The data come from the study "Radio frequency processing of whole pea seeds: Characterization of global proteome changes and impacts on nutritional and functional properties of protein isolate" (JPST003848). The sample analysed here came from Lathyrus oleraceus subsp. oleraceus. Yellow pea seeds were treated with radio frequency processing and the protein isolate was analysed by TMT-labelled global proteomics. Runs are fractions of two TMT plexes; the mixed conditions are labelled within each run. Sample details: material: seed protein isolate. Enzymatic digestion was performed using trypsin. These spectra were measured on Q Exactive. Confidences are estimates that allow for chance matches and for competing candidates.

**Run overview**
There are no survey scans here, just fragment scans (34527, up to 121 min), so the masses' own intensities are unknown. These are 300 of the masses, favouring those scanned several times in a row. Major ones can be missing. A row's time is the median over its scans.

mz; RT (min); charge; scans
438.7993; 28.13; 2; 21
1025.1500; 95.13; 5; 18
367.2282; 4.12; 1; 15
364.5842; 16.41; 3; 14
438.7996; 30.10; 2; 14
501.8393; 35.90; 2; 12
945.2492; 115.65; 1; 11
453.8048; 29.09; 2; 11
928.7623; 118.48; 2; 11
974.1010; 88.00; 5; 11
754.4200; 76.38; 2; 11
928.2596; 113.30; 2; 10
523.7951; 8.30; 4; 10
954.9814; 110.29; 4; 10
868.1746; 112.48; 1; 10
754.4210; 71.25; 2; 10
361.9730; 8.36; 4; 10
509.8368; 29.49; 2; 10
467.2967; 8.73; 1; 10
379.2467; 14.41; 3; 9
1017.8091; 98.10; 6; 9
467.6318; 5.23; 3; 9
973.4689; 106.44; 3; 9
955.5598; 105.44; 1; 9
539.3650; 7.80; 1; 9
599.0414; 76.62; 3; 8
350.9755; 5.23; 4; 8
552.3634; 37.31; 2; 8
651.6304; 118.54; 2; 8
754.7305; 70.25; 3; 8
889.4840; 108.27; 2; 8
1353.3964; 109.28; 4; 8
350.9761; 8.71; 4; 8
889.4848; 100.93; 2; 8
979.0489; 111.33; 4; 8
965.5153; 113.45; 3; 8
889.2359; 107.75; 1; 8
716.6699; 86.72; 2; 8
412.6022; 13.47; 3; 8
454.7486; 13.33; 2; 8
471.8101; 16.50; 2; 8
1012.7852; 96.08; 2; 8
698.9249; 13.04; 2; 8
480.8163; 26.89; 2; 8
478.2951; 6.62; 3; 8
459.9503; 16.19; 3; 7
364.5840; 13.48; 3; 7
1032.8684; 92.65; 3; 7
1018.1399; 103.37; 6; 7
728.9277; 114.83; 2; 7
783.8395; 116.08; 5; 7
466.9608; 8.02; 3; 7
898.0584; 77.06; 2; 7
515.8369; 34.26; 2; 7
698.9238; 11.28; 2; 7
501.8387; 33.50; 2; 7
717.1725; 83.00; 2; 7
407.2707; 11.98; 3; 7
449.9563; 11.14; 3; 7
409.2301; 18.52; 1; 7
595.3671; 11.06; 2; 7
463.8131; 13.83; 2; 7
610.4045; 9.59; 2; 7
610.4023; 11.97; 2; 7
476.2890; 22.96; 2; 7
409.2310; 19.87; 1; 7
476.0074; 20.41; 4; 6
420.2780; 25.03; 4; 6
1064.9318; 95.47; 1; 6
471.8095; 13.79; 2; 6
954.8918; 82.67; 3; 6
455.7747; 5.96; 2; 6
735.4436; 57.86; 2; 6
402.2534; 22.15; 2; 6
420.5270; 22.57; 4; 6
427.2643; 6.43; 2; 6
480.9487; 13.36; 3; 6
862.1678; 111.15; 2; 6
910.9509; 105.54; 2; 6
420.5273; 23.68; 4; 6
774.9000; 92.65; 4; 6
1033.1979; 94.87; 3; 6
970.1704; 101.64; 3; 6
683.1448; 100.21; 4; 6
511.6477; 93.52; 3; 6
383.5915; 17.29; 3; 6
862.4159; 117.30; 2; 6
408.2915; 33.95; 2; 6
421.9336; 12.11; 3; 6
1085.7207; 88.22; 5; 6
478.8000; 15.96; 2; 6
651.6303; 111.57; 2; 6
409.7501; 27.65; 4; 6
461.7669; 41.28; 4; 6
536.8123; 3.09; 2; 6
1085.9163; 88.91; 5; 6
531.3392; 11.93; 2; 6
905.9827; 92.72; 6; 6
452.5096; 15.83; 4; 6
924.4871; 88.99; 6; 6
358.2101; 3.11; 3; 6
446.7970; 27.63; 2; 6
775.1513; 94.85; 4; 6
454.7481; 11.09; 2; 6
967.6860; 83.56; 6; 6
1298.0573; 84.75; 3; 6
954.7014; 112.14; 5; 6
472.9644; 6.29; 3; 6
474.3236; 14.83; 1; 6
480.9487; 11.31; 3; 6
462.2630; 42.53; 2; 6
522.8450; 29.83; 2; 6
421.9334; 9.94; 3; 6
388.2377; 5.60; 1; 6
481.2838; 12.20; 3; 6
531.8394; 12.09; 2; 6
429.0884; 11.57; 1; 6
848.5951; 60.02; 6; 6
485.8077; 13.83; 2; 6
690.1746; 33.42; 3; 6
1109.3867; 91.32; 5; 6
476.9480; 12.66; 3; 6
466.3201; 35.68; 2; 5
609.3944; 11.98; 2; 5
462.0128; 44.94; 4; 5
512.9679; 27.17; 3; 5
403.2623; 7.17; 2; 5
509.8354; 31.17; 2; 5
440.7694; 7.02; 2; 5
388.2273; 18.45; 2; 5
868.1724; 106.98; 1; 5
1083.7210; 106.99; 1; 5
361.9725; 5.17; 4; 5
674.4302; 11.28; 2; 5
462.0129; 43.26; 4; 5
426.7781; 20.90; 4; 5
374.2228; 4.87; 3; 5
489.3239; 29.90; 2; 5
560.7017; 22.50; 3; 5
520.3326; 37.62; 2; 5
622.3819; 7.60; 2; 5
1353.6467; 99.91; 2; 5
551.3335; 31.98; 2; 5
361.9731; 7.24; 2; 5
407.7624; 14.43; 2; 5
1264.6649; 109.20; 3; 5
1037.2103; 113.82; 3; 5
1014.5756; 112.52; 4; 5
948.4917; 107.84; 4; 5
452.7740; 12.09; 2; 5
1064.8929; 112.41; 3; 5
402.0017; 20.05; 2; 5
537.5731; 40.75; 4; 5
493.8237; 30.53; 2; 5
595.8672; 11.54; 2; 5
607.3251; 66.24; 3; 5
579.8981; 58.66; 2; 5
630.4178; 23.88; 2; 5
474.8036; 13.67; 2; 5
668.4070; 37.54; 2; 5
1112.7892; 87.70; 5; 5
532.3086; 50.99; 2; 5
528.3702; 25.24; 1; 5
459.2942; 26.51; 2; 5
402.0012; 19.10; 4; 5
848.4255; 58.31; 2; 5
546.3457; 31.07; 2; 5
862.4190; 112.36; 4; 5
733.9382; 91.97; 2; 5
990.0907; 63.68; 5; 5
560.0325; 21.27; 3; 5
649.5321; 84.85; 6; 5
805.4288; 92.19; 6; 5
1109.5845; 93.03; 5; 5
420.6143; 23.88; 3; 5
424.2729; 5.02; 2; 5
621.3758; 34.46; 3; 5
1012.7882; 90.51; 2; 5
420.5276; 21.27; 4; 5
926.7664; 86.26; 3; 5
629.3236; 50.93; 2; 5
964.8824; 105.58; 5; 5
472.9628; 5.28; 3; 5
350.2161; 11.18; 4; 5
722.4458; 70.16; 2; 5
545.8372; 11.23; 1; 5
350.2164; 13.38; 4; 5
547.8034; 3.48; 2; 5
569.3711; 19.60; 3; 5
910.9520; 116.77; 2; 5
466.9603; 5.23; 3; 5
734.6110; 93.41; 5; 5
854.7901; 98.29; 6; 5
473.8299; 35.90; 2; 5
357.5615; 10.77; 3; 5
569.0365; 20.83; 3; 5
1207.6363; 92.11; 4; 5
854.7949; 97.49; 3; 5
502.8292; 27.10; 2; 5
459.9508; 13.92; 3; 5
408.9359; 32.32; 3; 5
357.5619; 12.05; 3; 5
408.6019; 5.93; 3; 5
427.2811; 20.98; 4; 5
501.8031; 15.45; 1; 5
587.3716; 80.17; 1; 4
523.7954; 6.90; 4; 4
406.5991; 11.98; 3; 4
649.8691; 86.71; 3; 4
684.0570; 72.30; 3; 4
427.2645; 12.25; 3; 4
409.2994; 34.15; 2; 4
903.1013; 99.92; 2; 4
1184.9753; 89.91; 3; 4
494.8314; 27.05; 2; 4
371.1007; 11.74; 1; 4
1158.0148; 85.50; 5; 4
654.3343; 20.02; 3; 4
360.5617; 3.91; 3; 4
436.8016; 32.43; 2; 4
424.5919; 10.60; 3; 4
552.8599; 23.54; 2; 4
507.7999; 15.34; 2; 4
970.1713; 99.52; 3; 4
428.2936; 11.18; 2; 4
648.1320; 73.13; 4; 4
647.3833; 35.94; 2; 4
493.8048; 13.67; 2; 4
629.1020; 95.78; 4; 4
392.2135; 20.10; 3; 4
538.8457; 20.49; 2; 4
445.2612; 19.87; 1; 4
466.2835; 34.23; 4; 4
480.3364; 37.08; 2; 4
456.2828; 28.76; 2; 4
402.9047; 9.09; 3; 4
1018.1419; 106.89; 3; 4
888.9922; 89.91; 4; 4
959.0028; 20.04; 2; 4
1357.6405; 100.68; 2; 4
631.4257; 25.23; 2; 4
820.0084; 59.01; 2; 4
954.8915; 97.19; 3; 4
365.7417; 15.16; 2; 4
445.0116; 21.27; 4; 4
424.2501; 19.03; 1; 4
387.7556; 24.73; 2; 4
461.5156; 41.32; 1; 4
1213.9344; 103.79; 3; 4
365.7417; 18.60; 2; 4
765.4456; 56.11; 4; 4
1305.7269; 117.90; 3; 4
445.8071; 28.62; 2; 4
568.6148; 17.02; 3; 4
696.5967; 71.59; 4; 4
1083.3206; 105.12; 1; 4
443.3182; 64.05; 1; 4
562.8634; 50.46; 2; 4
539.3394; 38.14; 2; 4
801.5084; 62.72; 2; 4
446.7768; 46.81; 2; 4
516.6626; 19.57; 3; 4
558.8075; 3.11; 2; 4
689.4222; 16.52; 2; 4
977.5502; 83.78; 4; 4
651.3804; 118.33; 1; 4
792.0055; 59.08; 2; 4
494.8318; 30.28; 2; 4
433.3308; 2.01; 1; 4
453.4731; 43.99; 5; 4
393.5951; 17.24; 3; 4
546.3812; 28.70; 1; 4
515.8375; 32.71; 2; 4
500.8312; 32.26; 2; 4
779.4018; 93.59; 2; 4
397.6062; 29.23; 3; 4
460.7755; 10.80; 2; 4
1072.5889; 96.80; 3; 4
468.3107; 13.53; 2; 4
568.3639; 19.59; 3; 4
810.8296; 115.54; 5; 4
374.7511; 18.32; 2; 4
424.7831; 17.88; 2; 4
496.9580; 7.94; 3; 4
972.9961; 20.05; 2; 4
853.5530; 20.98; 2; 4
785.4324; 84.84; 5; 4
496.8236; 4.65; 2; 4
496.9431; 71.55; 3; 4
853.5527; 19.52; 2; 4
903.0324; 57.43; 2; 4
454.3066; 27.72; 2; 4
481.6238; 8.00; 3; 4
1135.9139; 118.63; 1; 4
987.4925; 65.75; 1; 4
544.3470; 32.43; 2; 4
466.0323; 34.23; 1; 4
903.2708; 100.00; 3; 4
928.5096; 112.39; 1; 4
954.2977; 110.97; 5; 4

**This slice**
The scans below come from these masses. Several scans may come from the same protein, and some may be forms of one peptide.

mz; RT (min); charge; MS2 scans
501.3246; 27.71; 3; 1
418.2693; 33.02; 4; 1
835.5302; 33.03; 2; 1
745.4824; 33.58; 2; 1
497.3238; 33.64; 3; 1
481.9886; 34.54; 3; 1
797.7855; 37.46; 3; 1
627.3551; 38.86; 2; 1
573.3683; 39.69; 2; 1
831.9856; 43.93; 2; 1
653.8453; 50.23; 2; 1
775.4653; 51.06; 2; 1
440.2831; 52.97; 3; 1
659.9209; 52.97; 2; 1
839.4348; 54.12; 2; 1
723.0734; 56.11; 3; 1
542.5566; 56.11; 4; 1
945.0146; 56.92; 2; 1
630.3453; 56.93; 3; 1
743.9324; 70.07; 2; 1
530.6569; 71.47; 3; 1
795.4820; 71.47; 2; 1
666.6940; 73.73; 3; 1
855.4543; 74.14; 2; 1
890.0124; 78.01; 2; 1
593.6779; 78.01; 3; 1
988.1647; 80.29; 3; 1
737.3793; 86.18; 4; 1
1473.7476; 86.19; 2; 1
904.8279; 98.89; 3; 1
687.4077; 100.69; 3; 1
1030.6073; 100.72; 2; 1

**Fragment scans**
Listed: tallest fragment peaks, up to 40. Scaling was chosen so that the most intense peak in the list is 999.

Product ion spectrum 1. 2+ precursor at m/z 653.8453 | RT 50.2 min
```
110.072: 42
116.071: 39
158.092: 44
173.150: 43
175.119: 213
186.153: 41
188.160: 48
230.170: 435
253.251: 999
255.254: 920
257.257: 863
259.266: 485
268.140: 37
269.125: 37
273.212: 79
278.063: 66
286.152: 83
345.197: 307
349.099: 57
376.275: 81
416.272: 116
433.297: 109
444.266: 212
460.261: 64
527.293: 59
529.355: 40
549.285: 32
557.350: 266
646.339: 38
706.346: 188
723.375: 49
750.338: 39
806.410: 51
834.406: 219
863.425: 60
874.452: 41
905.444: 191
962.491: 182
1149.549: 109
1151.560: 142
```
Marked peaks:
y1	175.12
y6	750.34
y7	863.43
y8	962.49
b1	345.20
b2	444.27
b3	557.35
b4	706.35
b5	834.41
b6	905.44
y1-NH3	158.09
y2-NH3	286.15
a2	416.27
a3	529.36
a5	806.41
C[+45.9877]QA internal	349.10
tag ion	230.17
Call: [+229.1629]-DVIC[+45.9877]QAVQR (prob. 0.90)
Source protein: UspA domain-containing protein (KIW84_064127, A0A9D4WD51)

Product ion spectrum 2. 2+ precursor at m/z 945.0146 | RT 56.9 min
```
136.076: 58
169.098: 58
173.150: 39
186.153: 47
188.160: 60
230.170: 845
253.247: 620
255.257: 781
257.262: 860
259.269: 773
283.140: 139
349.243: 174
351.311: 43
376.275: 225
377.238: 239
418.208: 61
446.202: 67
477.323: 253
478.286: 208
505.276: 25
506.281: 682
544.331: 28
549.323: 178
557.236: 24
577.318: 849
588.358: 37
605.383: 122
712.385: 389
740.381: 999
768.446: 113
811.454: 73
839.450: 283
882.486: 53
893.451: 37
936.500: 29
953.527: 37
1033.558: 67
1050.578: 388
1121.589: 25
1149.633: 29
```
Marked peaks:
y1	376.28
y2	477.32
y3	605.38
y4	768.45
y5	882.49
y6	953.53
y7	1050.58
b1	377.24
b2	506.28
b3	577.32
b4	740.38
b5	839.45
b6	936.50
b8	1121.59
y3-NH3	588.36
y7-NH3	1033.56
a1	349.24
a2	478.29
a3	549.32
a4	712.39
a5	811.45
PA internal	169.10
PAN internal	283.14
PANY internal	446.20
immonium Y	136.08
tag ion	230.17
Call: (+229.16)-FEAYVPANYQTK(+229.16) (prob. 0.99)
Source protein: Low-temperature-induced 65 kDa protein (KIW84_012911, A0A9D5BIT4)

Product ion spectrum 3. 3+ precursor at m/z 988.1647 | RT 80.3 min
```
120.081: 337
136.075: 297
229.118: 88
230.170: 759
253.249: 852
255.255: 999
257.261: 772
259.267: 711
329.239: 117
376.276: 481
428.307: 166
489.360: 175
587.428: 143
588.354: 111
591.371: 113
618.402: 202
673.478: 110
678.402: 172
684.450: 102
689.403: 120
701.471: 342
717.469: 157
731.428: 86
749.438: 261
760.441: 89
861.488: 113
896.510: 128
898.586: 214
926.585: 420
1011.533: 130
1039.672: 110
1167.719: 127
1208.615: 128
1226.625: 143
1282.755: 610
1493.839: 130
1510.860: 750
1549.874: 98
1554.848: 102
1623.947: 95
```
Marked peaks:
y1	376.28
b1	329.24
b2	428.31
b3	591.37
b4	678.40
b5	749.44
b6	896.51
b7	1011.53
b10	1226.63
y3-CH4SO	588.35
y4-CH4SO	689.40
y5-CH4SO	760.44
y6-CH4SO	861.49
b5-H2O	731.43
b10-H2O	1208.62
immonium F	120.08
immonium Y	136.08
tag ion	230.17
Call: (+229.16)-VVYSAFDGTGYLFSSDVTATM(+15.99)EK(+229.16) (prob. 0.90)
Source protein: UspA domain-containing protein (KIW84_064127, A0A9D4WD51)

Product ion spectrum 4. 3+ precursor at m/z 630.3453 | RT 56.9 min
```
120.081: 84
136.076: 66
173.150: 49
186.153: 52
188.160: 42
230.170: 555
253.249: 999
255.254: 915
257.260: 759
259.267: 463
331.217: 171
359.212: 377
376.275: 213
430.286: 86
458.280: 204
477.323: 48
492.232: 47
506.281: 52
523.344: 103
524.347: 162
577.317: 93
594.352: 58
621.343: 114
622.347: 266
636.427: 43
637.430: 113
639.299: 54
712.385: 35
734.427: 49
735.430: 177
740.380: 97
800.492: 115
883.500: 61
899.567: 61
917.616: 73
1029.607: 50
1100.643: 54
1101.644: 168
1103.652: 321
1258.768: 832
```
The same neutral mass as scan 2, at another charge and at about the same time. Recurring here: scan 2's b2, b3, b4, y1 and y2.
Marked peaks:
y1	376.28
y2	477.32
b2	506.28
b3	577.32
b4	740.38
a4	712.39
immonium F	120.08
immonium Y	136.08
tag ion	230.17
Call: (+229.16)-FEAYVPANYQTK(+229.16) (prob. 0.90)
Source protein: Low-temperature-induced 65 kDa protein (KIW84_012911, A0A9D5BIT4)

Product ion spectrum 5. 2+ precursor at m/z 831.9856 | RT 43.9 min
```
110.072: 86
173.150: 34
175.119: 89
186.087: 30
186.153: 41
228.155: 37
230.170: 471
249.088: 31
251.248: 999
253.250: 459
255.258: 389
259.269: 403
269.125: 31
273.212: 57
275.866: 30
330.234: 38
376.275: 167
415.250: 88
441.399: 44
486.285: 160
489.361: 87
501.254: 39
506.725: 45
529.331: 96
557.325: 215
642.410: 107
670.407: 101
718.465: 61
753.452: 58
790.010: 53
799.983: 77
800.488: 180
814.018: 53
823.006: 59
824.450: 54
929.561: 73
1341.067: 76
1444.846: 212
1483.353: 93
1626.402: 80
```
Marked peaks:
y1	376.28
y2	489.36
y5	718.47
b3	415.25
b4	486.29
b5	557.33
b6	670.41
y7-CH4SO	929.56
a5	529.33
a6	642.41
p-CH4SO++	799.98
tag ion	230.17
Call: (+229.16)-GGAAAIM(+15.99)QSAALK(+229.16) (prob. 0.99)
Source protein: SMP domain-containing protein (KIW84_063984, A0A9D5A5J4)

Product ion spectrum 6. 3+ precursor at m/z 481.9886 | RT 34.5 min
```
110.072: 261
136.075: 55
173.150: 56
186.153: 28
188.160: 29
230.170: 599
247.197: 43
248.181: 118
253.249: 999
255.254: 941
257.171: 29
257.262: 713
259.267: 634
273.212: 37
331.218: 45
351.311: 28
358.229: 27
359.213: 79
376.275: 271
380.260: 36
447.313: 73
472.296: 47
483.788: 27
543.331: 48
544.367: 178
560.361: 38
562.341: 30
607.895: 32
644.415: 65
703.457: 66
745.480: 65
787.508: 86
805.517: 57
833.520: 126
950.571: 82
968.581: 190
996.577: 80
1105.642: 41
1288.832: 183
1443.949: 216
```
Marked peaks:
y1	376.28
y2	447.31
y3	544.37
b1	359.21
b2	472.30
b3	543.33
a1	331.22
p	1443.95
tag ion	230.17
Call: (+229.16)-EIAK(+229.16)PAK(+229.16) (prob. 0.90)
Source protein: NADP-dependent glyceraldehyde-3-phosphate dehydrogenase (GAPN, P81406)

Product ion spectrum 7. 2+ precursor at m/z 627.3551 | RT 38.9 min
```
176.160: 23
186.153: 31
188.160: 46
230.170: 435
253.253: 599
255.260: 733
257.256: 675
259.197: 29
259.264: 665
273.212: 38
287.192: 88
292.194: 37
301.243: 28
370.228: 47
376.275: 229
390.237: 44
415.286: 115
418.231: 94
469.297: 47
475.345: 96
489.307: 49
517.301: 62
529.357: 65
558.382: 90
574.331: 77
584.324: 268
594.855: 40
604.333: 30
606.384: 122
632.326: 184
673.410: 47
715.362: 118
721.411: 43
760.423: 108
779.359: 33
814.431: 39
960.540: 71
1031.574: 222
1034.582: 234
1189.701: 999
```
Marked peaks:
y1	376.28
y2	475.35
b1	287.19
b2	418.23
b3	517.30
b4	632.33
b5	779.36
y3-CH4SO	558.38
y4-CH4SO	673.41
b5-CH4SO	715.36
b6-CH4SO	814.43
a1	259.20
a2	390.24
a3	489.31
a4	604.33
tag ion	230.17
Call: (+229.16)-GMVDM(+15.99)VK(+229.16) (prob. 0.90)
Source protein: Low-temperature-induced 65 kDa protein (KIW84_012911, A0A9D5BIT4)

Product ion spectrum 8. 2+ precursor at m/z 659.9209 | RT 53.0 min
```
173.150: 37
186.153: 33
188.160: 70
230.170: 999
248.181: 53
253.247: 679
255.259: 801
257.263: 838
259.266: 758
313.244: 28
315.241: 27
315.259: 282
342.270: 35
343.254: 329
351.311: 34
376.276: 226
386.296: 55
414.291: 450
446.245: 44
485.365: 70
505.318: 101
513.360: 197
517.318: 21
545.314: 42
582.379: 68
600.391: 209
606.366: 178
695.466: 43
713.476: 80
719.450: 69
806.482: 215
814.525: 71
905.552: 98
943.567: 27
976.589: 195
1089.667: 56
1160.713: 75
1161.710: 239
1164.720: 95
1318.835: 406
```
Marked peaks:
y1	376.28
y2	505.32
y3	606.37
y4	719.45
y5	806.48
y6	905.55
y7	976.59
b1	343.25
b2	414.29
b3	513.36
b4	600.39
b5	713.48
b6	814.53
b7	943.57
b4-H2O	582.38
b5-H2O	695.47
a1	315.26
a2	386.30
a3	485.37
p	1318.84
tag ion	230.17
Call: (+229.16)-IAVSLTEK(+229.16) (prob. 0.99)
Source protein: Low-temperature-induced 65 kDa protein (KIW84_012911, A0A9D5BIT4)

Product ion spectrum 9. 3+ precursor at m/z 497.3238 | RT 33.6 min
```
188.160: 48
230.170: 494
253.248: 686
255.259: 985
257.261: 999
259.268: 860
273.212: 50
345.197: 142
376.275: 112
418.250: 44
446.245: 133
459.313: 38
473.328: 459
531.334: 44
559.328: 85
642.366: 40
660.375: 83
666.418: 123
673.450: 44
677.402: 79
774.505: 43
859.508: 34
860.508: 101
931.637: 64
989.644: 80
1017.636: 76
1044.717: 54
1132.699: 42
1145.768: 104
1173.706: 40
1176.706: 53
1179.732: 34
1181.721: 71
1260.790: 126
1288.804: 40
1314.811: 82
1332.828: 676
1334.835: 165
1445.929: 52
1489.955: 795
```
Marked peaks:
y1	376.28
y2	473.33
y4	931.64
y5	1044.72
y6	1145.77
b1	345.20
b2	446.25
b3	559.33
b4	660.38
b5	1017.64
b4-H2O	642.37
a2	418.25
a3	531.33
a5	989.64
p	1489.96
tag ion	230.17
Call: (+229.16)-DTITK(+229.16)PK(+229.16) (prob. 0.99)
Source protein: Low-temperature-induced 65 kDa protein (KIW84_012911, A0A9D5BIT4)

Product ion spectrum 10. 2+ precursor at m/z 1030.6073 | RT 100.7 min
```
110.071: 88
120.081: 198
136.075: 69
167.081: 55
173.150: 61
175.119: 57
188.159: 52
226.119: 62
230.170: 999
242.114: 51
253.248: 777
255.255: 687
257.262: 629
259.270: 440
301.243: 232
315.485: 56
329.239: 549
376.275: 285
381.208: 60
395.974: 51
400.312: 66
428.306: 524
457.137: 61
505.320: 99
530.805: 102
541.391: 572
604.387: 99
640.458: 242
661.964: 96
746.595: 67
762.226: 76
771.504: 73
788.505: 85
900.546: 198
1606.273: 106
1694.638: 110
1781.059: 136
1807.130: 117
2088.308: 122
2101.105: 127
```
Marked peaks:
y1	376.28
y2	505.32
y3	604.39
y5	788.51
b1	329.24
b2	428.31
b3	541.39
b4	640.46
b5	771.50
b6	900.55
a1	301.24
a2	400.31
tag ion	230.17
Call: (+229.16)-VVLVMESVADALVEK(+229.16) (prob. 0.99)
Source protein: NADP-dependent glyceraldehyde-3-phosphate dehydrogenase (GAPN, P81406)

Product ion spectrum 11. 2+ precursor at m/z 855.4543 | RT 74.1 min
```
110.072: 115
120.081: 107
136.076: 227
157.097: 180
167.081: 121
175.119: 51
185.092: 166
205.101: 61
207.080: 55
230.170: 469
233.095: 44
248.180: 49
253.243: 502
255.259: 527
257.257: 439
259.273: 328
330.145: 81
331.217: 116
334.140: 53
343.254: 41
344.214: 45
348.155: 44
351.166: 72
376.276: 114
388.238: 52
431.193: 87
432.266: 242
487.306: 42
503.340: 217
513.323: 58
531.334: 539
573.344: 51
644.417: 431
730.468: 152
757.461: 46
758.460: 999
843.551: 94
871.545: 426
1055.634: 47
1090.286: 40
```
Marked peaks:
y2	207.08
b1	331.22
b2	432.27
b3	531.33
b4	644.42
b5	758.46
b6	871.55
b8	1055.63
b3-H2O	513.32
a3	503.34
a5	730.47
a6	843.55
PS-CO internal	157.10
PS-H2O internal	167.08
PS internal	185.09
TM-CO internal	205.10
TM internal	233.10
PSY-H2O internal	330.15
PSY internal	348.16
immonium Y	136.08
tag ion	230.17
Call: (+229.16)-TTVINLPSPSYTMG (prob. 0.99)
Source protein: NADP-dependent glyceraldehyde-3-phosphate dehydrogenase (GAPN, P81406)

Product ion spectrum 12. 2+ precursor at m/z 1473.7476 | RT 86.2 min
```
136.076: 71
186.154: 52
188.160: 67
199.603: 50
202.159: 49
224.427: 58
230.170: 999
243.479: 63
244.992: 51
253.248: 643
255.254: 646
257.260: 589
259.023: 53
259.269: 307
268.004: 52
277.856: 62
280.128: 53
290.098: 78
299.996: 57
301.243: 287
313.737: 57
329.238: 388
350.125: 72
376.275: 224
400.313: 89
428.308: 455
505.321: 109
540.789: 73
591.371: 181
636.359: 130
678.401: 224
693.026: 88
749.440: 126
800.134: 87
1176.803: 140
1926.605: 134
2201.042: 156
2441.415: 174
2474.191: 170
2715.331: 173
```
Against scan 3, this peptide measures about 15.99 Da lighter. The peaks in common include scan 3's b1, b2, b3, b4, b5 and y1.
Marked peaks:
y1	376.28
y2	505.32
y3	636.36
b1	329.24
b2	428.31
b3	591.37
b4	678.40
b5	749.44
a1	301.24
a2	400.31
SSD internal	290.10
immonium Y	136.08
tag ion	230.17
Call: (+229.16)-VVYSAFDGTGYLFSSDVTATMEK(+229.16) (prob. 0.90)
Source protein: UspA domain-containing protein (KIW84_064127, A0A9D4WD51)

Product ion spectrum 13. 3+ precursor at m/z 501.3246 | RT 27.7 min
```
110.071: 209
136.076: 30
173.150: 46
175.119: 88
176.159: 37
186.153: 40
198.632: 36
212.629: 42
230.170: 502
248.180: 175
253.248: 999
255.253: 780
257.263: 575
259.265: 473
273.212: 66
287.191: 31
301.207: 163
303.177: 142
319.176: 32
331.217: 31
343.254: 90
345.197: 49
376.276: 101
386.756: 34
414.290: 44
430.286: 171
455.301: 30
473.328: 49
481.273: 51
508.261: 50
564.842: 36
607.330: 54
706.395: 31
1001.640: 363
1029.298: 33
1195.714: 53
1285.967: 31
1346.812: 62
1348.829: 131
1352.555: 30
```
Marked peaks: no assignments
Call: unassigned

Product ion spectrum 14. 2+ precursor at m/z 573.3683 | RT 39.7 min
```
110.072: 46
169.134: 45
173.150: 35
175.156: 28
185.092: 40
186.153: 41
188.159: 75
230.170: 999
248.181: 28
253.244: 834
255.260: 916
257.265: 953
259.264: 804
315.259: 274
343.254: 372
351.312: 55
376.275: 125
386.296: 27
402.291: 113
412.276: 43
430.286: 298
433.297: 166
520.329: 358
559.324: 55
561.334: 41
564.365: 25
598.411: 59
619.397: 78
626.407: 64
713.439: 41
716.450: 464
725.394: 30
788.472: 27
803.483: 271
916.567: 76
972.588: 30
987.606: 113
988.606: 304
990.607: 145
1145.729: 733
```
Marked peaks:
y1	376.28
y2	433.30
y3	520.33
y4	619.40
y5	716.45
y6	803.48
b1	343.25
b2	430.29
b4	626.41
b5	713.44
b2-H2O	412.28
a1	315.26
a2	402.29
a4	598.41
p-H2O++	564.37
p	1145.73
tag ion	230.17
Call: (+229.16)-LSPVSGK(+229.16) (prob. 0.99)
Source protein: Low-temperature-induced 65 kDa protein (KIW84_012911, A0A9D5BIT4)

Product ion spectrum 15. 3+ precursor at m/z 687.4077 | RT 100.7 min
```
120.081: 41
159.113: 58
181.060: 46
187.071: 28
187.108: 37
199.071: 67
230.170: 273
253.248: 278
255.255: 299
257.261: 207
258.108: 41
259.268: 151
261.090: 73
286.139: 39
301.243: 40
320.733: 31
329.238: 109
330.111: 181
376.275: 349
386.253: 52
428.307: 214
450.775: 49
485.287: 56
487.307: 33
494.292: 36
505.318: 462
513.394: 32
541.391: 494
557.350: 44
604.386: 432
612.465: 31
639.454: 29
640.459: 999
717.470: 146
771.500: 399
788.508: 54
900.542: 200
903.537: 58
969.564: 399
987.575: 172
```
The same neutral mass as scan 10, in a different charge state and at about the same time. The peaks in common include scan 10's b3, b4, b5, b6, y1, y2, y3 and y5.
Marked peaks:
y1	376.28
y2	505.32
y3	604.39
y4	717.47
y5	788.51
y6	903.54
b1	329.24
b2	428.31
b3	541.39
b4	640.46
b5	771.50
b6	900.54
b7	987.58
y2-H2O	487.31
b7-H2O	969.56
a1	301.24
a3	513.39
a4	612.47
SV-CO internal	159.11
AD internal	187.07
SV internal	187.11
ADA internal	258.11
ME internal	261.09
VAD internal	286.14
tag ion	230.17
Call: (+229.16)-VVLVMESVADALVEK(+229.16) (prob. 0.99)
Source protein: NADP-dependent glyceraldehyde-3-phosphate dehydrogenase (GAPN, P81406)

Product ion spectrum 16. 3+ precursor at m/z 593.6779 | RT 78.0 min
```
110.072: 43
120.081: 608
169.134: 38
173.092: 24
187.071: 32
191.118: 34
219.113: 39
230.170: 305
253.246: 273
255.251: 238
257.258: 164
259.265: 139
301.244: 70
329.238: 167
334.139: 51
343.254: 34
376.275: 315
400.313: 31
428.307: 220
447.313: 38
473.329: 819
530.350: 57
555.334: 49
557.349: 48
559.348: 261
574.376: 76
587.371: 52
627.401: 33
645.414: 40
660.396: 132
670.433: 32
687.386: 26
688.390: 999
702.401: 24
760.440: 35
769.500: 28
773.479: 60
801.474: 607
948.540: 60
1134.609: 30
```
Marked peaks:
y1	376.28
y2	473.33
y3	574.38
y4	645.41
y5	760.44
b1	329.24
b2	428.31
b3	559.35
b4	688.39
b5	801.47
b6	948.54
b8	1134.61
y3-NH3	557.35
y4-H2O	627.40
a1	301.24
a2	400.31
a4	660.40
a5	773.48
AT internal	173.09
AD internal	187.07
FA-CO internal	191.12
FA internal	219.11
FAD internal	334.14
immonium F	120.08
tag ion	230.17
Call: (+229.16)-VVMELFADATPK(+229.16) (prob. 0.99)
Source protein: Peptidyl-prolyl cis-trans isomerase (KIW84_030269, A0A9D5ATP2)

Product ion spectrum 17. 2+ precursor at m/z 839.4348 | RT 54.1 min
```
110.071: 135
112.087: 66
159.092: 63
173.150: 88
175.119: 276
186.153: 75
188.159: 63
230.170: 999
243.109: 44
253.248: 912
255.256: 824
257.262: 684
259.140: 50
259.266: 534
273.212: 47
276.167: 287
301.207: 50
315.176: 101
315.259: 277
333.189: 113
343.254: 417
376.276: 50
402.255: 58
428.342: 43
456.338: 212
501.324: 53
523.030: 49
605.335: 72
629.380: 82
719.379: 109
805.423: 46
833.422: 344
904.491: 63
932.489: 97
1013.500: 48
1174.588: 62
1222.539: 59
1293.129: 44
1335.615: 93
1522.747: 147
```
Marked peaks:
y1	175.12
y2	276.17
y10	1222.54
y11	1335.62
b1	343.25
b2	456.34
b3	605.34
b4	719.38
b5	833.42
b6	932.49
b8	1174.59
y2-NH3	259.14
a1	315.26
a2	428.34
a5	805.42
a6	904.49
immonium R-NH3	112.09
tag ion	230.17
Call: [+229.1629]-LLC[+45.9877]NNVQNVETR (prob. 0.90)
Source protein: UspA domain-containing protein (KIW84_064127, A0A9D4WD51)

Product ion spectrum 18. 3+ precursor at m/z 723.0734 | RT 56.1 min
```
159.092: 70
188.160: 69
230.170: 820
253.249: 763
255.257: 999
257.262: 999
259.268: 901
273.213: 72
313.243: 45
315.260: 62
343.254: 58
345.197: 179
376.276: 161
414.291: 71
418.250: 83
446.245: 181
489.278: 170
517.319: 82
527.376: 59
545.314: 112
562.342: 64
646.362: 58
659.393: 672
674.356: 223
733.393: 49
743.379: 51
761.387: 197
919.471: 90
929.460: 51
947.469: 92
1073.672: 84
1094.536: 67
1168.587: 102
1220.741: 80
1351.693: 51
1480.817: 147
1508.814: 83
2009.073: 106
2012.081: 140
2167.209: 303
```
Marked peaks:
y1	376.28
y3	562.34
y4	659.39
y6	1073.67
y7	1220.74
b1	345.20
b2	446.25
b3	545.31
b4	674.36
b5	761.39
b6	947.47
b7	1094.54
b9	1508.81
b5-H2O	743.38
b6-H2O	929.46
a2	418.25
a3	517.32
a4	646.36
a5	733.39
a6	919.47
a9	1480.82
p	2167.21
immonium W	159.09
tag ion	230.17
Call: (+229.16)-DTVESWFGK(+229.16)PGEK(+229.16) (prob. 0.99)
Source protein: Low-temperature-induced 65 kDa protein (KIW84_012911, A0A9D5BIT4)

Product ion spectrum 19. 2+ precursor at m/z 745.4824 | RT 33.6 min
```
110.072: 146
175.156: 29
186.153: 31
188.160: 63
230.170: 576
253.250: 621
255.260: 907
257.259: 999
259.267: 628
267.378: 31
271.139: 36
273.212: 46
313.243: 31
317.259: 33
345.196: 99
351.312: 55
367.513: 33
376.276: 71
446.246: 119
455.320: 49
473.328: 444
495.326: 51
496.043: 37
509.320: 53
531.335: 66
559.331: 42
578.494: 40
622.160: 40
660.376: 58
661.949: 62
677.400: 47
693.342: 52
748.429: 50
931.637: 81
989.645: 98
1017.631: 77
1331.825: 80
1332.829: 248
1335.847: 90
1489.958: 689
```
Same neutral mass as scan 9, in a different charge state and at about the same time. Recurring here: scan 9's b1, b2, b3, b4, b5, y1, y2 and y4.
Marked peaks:
y1	376.28
y2	473.33
y4	931.64
b1	345.20
b2	446.25
b3	559.33
b4	660.38
b5	1017.63
b5++	509.32
y2-H2O	455.32
a3	531.34
a5	989.65
p	1489.96
tag ion	230.17
Call: (+229.16)-DTITK(+229.16)PK(+229.16) (prob. 0.99)
Source protein: Low-temperature-induced 65 kDa protein (KIW84_012911, A0A9D5BIT4)

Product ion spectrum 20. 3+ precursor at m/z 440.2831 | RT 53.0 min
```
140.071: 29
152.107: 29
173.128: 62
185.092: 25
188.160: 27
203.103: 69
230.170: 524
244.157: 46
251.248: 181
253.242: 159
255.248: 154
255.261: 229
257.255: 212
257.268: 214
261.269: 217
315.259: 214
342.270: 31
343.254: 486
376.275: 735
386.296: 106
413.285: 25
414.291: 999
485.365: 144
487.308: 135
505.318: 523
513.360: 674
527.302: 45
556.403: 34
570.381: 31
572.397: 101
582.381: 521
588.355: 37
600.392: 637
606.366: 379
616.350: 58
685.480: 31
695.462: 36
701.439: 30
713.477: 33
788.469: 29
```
The same neutral mass as scan 8, at another charge and at about the same time. Recurring here: scan 8's b1, b2, b3, b4, b5, y1, y2 and y3.
Marked peaks:
y1	376.28
y2	505.32
y3	606.37
b1	343.25
b2	414.29
b3	513.36
b4	600.39
b5	713.48
y2-H2O	487.31
y2-H2O++	244.16
y3-H2O	588.36
y4-H2O	701.44
y5-H2O	788.47
b4-H2O	582.38
b5-H2O	695.46
a1	315.26
a2	386.30
a3	485.37
a4	572.40
a5	685.48
tag ion	230.17
Call: (+229.16)-IAVSLTEK(+229.16) (prob. 0.99)
Source protein: Low-temperature-induced 65 kDa protein (KIW84_012911, A0A9D5BIT4)

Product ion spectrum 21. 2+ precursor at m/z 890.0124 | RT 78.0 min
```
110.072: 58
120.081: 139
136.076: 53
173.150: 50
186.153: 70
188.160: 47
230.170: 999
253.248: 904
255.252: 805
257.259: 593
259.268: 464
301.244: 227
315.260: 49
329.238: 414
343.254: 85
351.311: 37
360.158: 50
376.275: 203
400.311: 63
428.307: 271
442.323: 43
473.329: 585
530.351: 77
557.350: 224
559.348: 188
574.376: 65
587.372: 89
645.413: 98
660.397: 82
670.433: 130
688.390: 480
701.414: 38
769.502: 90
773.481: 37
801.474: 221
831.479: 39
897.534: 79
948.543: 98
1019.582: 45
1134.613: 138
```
The same neutral mass as scan 16, at another charge and at about the same time. The peaks in common include that scan's b4, b5, b6, b8, y1, y2, y3 and y4.
Marked peaks:
y1	376.28
y2	473.33
y3	574.38
y4	645.41
y6	831.48
b1	329.24
b2	428.31
b3	559.35
b4	688.39
b5	801.47
b6	948.54
b7	1019.58
b8	1134.61
y3-NH3	557.35
a1	301.24
a2	400.31
a4	660.40
a5	773.48
VME internal	360.16
immonium F	120.08
tag ion	230.17
Call: (+229.16)-VVMELFADATPK(+229.16) (prob. 0.99)
Source protein: Peptidyl-prolyl cis-trans isomerase (KIW84_030269, A0A9D5ATP2)

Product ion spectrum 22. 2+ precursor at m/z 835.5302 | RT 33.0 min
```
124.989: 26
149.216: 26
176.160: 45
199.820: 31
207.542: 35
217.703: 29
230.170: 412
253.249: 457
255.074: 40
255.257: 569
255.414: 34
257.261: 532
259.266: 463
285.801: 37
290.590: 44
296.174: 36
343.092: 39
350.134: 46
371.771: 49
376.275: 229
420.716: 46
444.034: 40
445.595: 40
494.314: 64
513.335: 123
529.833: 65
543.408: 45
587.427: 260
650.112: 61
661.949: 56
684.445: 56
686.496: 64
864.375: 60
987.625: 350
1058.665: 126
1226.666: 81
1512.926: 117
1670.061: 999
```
Marked peaks:
y1	376.28
y2	513.34
b1	587.43
b2	686.50
b5	987.63
b5++	494.31
b6	1058.67
b6++	529.83
p	1670.06
tag ion	230.17
Call: (+229.16)-K(+229.16)VVSDAVHK(+229.16) (prob. 0.99)
Source protein: Low-temperature-induced 65 kDa protein (KIW84_012911, A0A9D5BIT4)

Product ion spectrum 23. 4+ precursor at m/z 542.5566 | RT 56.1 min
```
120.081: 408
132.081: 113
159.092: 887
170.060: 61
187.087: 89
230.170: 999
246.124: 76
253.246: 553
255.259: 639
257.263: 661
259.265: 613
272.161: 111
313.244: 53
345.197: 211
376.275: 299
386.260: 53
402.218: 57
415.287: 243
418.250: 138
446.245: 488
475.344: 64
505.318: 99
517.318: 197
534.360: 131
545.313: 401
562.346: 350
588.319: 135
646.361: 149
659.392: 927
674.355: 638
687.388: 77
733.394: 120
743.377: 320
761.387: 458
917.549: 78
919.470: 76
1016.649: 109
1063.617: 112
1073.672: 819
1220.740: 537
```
The same neutral mass as scan 18, at another charge and at about the same time. Recurring here: scan 18's b2, b3, b4, b5, y1, y4, y6 and y7.
Marked peaks:
y1	376.28
y2	505.32
y4	659.39
y5	1016.65
y6	1073.67
y7	1220.74
b1	345.20
b2	446.25
b3	545.31
b4	674.36
b5	761.39
b5-H2O	743.38
a2	418.25
a3	517.32
a4	646.36
a5	733.39
GK(+229.16) internal	415.29
immonium F	120.08
immonium W	159.09
tag ion	230.17
Call: (+229.16)-DTVESWFGK(+229.16)PGEK(+229.16) (prob. 0.99)
Source protein: Low-temperature-induced 65 kDa protein (KIW84_012911, A0A9D5BIT4)

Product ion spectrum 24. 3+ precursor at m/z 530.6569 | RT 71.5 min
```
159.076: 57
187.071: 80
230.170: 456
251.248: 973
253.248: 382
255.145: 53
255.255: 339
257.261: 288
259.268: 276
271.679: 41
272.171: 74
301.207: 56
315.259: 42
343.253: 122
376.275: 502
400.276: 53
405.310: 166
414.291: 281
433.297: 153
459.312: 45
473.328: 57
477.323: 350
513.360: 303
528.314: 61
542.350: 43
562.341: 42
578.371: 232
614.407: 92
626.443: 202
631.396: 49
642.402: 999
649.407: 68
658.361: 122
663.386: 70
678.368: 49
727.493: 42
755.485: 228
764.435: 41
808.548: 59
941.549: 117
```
Marked peaks:
y1	376.28
y2	477.32
y3	578.37
y4	649.41
y5	764.44
b1	343.25
b2	414.29
b4	642.40
b5	755.49
b7	941.55
y2-H2O	459.31
y4-H2O	631.40
a1	315.26
a4	614.41
a5	727.49
AD-CO internal	159.08
AD internal	187.07
tag ion	230.17
Call: (+229.16)-LADILADATTK(+229.16) (prob. 0.99)
Source protein: SMP domain-containing protein (KIW84_063984, A0A9D5A5J4)

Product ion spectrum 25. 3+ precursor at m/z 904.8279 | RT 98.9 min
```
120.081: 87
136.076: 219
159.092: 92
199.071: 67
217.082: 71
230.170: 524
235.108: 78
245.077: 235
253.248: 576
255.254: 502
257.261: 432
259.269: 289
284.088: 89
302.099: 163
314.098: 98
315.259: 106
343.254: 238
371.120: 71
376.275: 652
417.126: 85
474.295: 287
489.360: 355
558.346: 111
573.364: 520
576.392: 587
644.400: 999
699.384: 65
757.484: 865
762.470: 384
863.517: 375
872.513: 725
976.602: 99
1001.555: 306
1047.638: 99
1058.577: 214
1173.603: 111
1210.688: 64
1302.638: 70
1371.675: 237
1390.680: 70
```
Marked peaks:
y1	376.28
y2	489.36
y3	576.39
y4	762.47
y5	863.52
y6	976.60
y7	1047.64
b1	343.25
b2	474.30
b3	573.36
b4	644.40
b5	757.48
b6	872.51
b7	1001.56
b8	1058.58
b9	1173.60
b10	1302.64
b11-H2O	1371.68
a1	315.26
ES-H2O internal	199.07
ES internal	217.08
YA internal	235.11
DE internal	245.08
DEG-H2O internal	284.09
DEG internal	302.10
DEGD internal	417.13
immonium Y	136.08
immonium W	159.09
tag ion	230.17
Call: (+229.16)-IMVAIDEGDESIYALTWSLK(+229.16) (prob. 0.99)
Source protein: UspA domain-containing protein (KIW84_064127, A0A9D4WD51)

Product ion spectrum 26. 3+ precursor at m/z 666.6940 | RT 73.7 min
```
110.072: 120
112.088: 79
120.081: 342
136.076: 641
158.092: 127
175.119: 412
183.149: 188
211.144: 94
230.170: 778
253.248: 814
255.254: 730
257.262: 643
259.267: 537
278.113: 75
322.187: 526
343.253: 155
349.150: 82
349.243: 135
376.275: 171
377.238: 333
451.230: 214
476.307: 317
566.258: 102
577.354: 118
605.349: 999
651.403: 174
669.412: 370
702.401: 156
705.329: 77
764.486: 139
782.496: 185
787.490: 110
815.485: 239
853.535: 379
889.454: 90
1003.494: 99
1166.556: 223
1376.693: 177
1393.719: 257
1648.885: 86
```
Marked peaks:
y1	175.12
y2	322.19
y3	451.23
y4	566.26
y11	1393.72
b1	377.24
b2	476.31
b3	605.35
b4	702.40
b5	815.49
y1-NH3	158.09
y5-NH3	705.33
y7-NH3	889.45
y8-NH3	1003.49
y9-NH3	1166.56
y11-NH3	1376.69
a1	349.24
a3	577.35
a5	787.49
PI-CO internal	183.15
PI internal	211.14
YN internal	278.11
YNA internal	349.15
immonium R-NH3	112.09
immonium F	120.08
immonium Y	136.08
tag ion	230.17
Call: (+229.16)-FVEPIYNAIRDEFR (prob. 0.99)
Source protein: Peptidase A1 domain-containing protein (KIW84_051575, A0A9D4WME7)

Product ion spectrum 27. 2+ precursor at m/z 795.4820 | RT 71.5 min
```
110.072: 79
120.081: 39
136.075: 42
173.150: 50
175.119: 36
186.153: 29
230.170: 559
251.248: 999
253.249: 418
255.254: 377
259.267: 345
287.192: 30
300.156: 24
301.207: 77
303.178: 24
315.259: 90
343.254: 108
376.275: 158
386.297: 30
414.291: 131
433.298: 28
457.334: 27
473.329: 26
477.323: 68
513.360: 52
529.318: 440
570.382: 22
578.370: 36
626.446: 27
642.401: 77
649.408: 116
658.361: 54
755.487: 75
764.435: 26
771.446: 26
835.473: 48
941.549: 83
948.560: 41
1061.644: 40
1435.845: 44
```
The same neutral mass as scan 24, in a different charge state and at about the same time. The peaks in common include scan 24's b4, b5, b7, y1, y2, y3, y4 and y5.
Marked peaks:
y1	376.28
y2	477.32
y3	578.37
y4	649.41
y5	764.44
y6	835.47
y7	948.56
y8	1061.64
b1	343.25
b2	414.29
b3	529.32
b4	642.40
b5	755.49
b7	941.55
a1	315.26
a2	386.30
ADI internal	300.16
tag ion	230.17
Call: (+229.16)-LADILADATTK(+229.16) (prob. 0.99)
Source protein: SMP domain-containing protein (KIW84_063984, A0A9D5A5J4)

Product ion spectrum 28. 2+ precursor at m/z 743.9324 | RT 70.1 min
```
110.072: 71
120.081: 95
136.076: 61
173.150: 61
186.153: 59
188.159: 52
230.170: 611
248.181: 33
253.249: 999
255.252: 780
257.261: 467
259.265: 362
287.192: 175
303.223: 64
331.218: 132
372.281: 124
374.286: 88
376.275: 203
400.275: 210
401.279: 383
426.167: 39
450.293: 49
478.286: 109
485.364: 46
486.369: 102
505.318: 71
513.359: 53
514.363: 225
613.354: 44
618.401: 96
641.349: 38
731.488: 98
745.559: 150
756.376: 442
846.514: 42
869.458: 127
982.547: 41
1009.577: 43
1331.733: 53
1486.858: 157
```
Marked peaks:
y1	376.28
y2	505.32
y3	618.40
y4	731.49
y5	846.51
y6	1009.58
b1	331.22
b2	478.29
b3	641.35
b4	756.38
b5	869.46
b6	982.55
a1	303.22
a2	450.29
a3	613.35
p	1486.86
FYD internal	426.17
immonium F	120.08
immonium Y	136.08
tag ion	230.17
Call: (+229.16)-TFYDLLEK(+229.16) (prob. 0.99)
Source protein: CP12 domain-containing protein (KIW84_064411, A0A9D4WA57)

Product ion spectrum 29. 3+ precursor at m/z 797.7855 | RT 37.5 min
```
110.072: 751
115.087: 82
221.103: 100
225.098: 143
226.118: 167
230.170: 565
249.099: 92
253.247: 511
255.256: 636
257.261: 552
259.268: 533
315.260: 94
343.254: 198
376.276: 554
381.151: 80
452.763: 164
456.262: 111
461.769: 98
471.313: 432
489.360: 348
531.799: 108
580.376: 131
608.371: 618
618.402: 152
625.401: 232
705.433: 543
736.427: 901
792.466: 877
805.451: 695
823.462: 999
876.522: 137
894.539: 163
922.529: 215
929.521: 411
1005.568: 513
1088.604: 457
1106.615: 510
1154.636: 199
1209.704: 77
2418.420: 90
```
Marked peaks:
y1	376.28
y2	489.36
y3	618.40
y4	705.43
y5	792.47
y6	929.52
y8	1154.64
b1	343.25
b2	471.31
b3	608.37
b4	736.43
b5	823.46
b6	922.53
b6++	461.77
y6-H2O++	456.26
b5-H2O	805.45
b6-H2O++	452.76
b7-H2O	1005.57
b8-H2O	1106.62
a1	315.26
a3	580.38
a6	894.54
HS internal	225.10
PQ internal	226.12
immonium H	110.07
tag ion	230.17
Call: (+229.16)-LQHQSVTTLPQHSSEIK(+229.16) (prob. 0.99)
Source protein: Low-temperature-induced 65 kDa protein (KIW84_012911, A0A9D5BIT4)

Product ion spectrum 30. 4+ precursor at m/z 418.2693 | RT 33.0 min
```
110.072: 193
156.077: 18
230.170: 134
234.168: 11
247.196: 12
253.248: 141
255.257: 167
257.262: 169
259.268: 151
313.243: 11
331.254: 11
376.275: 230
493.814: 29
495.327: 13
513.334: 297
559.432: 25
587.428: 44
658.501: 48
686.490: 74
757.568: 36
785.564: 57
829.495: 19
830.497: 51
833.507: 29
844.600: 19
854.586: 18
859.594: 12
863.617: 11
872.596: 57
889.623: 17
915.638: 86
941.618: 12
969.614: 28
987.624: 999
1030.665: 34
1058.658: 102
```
The same neutral mass as scan 22, in a different charge state and at about the same time. Recurring here: scan 22's b1, b2, b5, b6, y1 and y2.
Marked peaks:
y1	376.28
y2	513.33
b1	587.43
b2	686.49
b3	785.56
b4	872.60
b5	987.62
b6	1058.66
y2-H2O	495.33
b4-H2O	854.59
b5-H2O	969.61
a1	559.43
a2	658.50
a3	757.57
a4	844.60
a6	1030.67
immonium H	110.07
tag ion	230.17
Call: (+229.16)-K(+229.16)VVSDAVHK(+229.16) (prob. 0.99)
Source protein: Low-temperature-induced 65 kDa protein (KIW84_012911, A0A9D5BIT4)

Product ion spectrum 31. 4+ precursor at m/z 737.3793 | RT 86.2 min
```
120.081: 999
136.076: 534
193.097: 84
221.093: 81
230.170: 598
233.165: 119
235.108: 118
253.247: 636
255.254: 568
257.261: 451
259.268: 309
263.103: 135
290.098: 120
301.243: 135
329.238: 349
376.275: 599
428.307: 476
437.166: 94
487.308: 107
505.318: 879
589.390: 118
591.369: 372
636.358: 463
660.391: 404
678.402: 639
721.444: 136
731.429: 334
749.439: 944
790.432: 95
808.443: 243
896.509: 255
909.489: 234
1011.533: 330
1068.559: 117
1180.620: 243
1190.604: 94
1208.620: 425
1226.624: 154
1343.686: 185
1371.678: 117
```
The same neutral mass as scan 12, in a different charge state and at about the same time. Shared peaks include scan 12's b1, b2, b3, b4, b5, y1, y2 and y3.
Marked peaks:
y1	376.28
y2	505.32
y3	636.36
y5	808.44
y6	909.49
b1	329.24
b2	428.31
b3	591.37
b4	678.40
b5	749.44
b6	896.51
b7	1011.53
b8	1068.56
b10	1226.62
y2-H2O	487.31
y5-H2O	790.43
b4-H2O	660.39
b5-H2O	731.43
b10-H2O	1208.62
b11-H2O	1371.68
a1	301.24
a5	721.44
GY-CO internal	193.10
GY internal	221.09
FS internal	235.11
FD internal	263.10
SSD internal	290.10
FSSD internal	437.17
immonium F	120.08
immonium Y	136.08
tag ion	230.17
Call: (+229.16)-VVYSAFDGTGYLFSSDVTATMEK(+229.16) (prob. 0.99)
Source protein: UspA domain-containing protein (KIW84_064127, A0A9D4WD51)

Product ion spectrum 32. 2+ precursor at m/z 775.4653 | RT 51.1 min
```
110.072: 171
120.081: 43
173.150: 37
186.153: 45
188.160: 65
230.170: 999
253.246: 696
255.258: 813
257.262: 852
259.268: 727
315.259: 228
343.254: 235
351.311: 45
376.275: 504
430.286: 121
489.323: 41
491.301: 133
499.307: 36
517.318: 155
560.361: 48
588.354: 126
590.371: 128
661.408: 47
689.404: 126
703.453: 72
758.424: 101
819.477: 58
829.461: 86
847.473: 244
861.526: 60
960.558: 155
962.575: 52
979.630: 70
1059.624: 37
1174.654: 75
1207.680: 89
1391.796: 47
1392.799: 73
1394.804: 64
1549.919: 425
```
Marked peaks:
y1	376.28
y2	491.30
y3	590.37
y4	703.45
y6	861.53
y7	962.58
y10	1207.68
b1	343.25
b2	430.29
b3	517.32
b4	588.35
b5	689.40
b7	847.47
b8	960.56
b9	1059.62
b10	1174.65
b3-H2O	499.31
b6-H2O	758.42
b7-H2O	829.46
a1	315.26
a3	489.32
a4	560.36
a5	661.41
a7	819.48
p	1549.92
tag ion	230.17
Call: (+229.16)-ISSATSAIVDK(+229.16) (prob. 0.99)
Source protein: Low-temperature-induced 65 kDa protein (KIW84_012911, A0A9D5BIT4)

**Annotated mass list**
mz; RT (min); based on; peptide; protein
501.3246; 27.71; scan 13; no label; -
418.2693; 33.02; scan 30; (+229.16)-K(+229.16)VVSDAVHK(+229.16); Low-temperature-induced 65 kDa protein (A0A9D5BIT4)
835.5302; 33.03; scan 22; (+229.16)-K(+229.16)VVSDAVHK(+229.16); Low-temperature-induced 65 kDa protein (A0A9D5BIT4)
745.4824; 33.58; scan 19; (+229.16)-DTITK(+229.16)PK(+229.16); Low-temperature-induced 65 kDa protein (A0A9D5BIT4)
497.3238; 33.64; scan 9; (+229.16)-DTITK(+229.16)PK(+229.16); Low-temperature-induced 65 kDa protein (A0A9D5BIT4)
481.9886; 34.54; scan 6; (+229.16)-EIAK(+229.16)PAK(+229.16); GAPN
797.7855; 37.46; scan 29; (+229.16)-LQHQSVTTLPQHSSEIK(+229.16); Low-temperature-induced 65 kDa protein (A0A9D5BIT4)
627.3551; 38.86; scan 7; (+229.16)-GMVDM(+15.99)VK(+229.16); Low-temperature-induced 65 kDa protein (A0A9D5BIT4)
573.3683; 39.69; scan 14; (+229.16)-LSPVSGK(+229.16); Low-temperature-induced 65 kDa protein (A0A9D5BIT4)
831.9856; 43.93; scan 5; (+229.16)-GGAAAIM(+15.99)QSAALK(+229.16); SMP domain-containing protein (A0A9D5A5J4)
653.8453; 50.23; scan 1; [+229.1629]-DVIC[+45.9877]QAVQR; UspA domain-containing protein (A0A9D4WD51)
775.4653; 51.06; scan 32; (+229.16)-ISSATSAIVDK(+229.16); Low-temperature-induced 65 kDa protein (A0A9D5BIT4)
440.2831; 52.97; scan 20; (+229.16)-IAVSLTEK(+229.16); Low-temperature-induced 65 kDa protein (A0A9D5BIT4)
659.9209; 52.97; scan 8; (+229.16)-IAVSLTEK(+229.16); Low-temperature-induced 65 kDa protein (A0A9D5BIT4)
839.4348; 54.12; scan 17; [+229.1629]-LLC[+45.9877]NNVQNVETR; UspA domain-containing protein (A0A9D4WD51)
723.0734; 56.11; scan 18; (+229.16)-DTVESWFGK(+229.16)PGEK(+229.16); Low-temperature-induced 65 kDa protein (A0A9D5BIT4)
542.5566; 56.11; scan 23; (+229.16)-DTVESWFGK(+229.16)PGEK(+229.16); Low-temperature-induced 65 kDa protein (A0A9D5BIT4)
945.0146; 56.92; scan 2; (+229.16)-FEAYVPANYQTK(+229.16); Low-temperature-induced 65 kDa protein (A0A9D5BIT4)
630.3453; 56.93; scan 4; (+229.16)-FEAYVPANYQTK(+229.16); Low-temperature-induced 65 kDa protein (A0A9D5BIT4)
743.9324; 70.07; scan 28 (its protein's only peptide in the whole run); (+229.16)-TFYDLLEK(+229.16); CP12 domain-containing protein (A0A9D4WA57) (rests on one peptide)
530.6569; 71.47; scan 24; (+229.16)-LADILADATTK(+229.16); SMP domain-containing protein (A0A9D5A5J4)
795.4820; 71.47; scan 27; (+229.16)-LADILADATTK(+229.16); SMP domain-containing protein (A0A9D5A5J4)
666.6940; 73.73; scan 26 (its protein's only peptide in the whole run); (+229.16)-FVEPIYNAIRDEFR; Peptidase A1 domain-containing protein (A0A9D4WME7) (rests on one peptide)
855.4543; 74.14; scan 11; (+229.16)-TTVINLPSPSYTMG; GAPN
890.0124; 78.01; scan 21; (+229.16)-VVMELFADATPK(+229.16); Peptidyl-prolyl cis-trans isomerase (A0A9D5ATP2)
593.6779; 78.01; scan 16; (+229.16)-VVMELFADATPK(+229.16); Peptidyl-prolyl cis-trans isomerase (A0A9D5ATP2)
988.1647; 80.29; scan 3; (+229.16)-VVYSAFDGTGYLFSSDVTATM(+15.99)EK(+229.16); UspA domain-containing protein (A0A9D4WD51)
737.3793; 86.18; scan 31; (+229.16)-VVYSAFDGTGYLFSSDVTATMEK(+229.16); UspA domain-containing protein (A0A9D4WD51)
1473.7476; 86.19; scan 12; (+229.16)-VVYSAFDGTGYLFSSDVTATMEK(+229.16); UspA domain-containing protein (A0A9D4WD51)
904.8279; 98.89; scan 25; (+229.16)-IMVAIDEGDESIYALTWSLK(+229.16); UspA domain-containing protein (A0A9D4WD51)
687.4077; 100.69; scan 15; (+229.16)-VVLVMESVADALVEK(+229.16); GAPN
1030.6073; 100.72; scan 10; (+229.16)-VVLVMESVADALVEK(+229.16); GAPN

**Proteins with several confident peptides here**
- Scans 1, 3, 12, 17, 25 and 31: 4 peptides of UspA domain-containing protein (KIW84_064127, A0A9D4WD51). These scans cover residues 11-30, 51-73, 88-99 and 107-115 of its 165 residues.
- Scans 2, 4, 7, 8, 9, 14, 18, 19, 20, 22, 23, 29, 30 and 32: 9 peptides of Low-temperature-induced 65 kDa protein (KIW84_012911, A0A9D5BIT4). These scans cover residues 33-39, 149-160, 427-443, 826-836, 870-884, 951-959 and 1001-1020 of its 1036 residues.
- Scans 5, 24 and 27: 2 peptides of SMP domain-containing protein (KIW84_063984, A0A9D5A5J4). These scans cover residues 51-63 and 206-216 of its 265 residues.
- Scans 6, 10, 11 and 15: 3 peptides of NADP-dependent glyceraldehyde-3-phosphate dehydrogenase (GAPN, P81406). These scans cover residues 102-108, 303-317 and 483-496 of its 496 residues.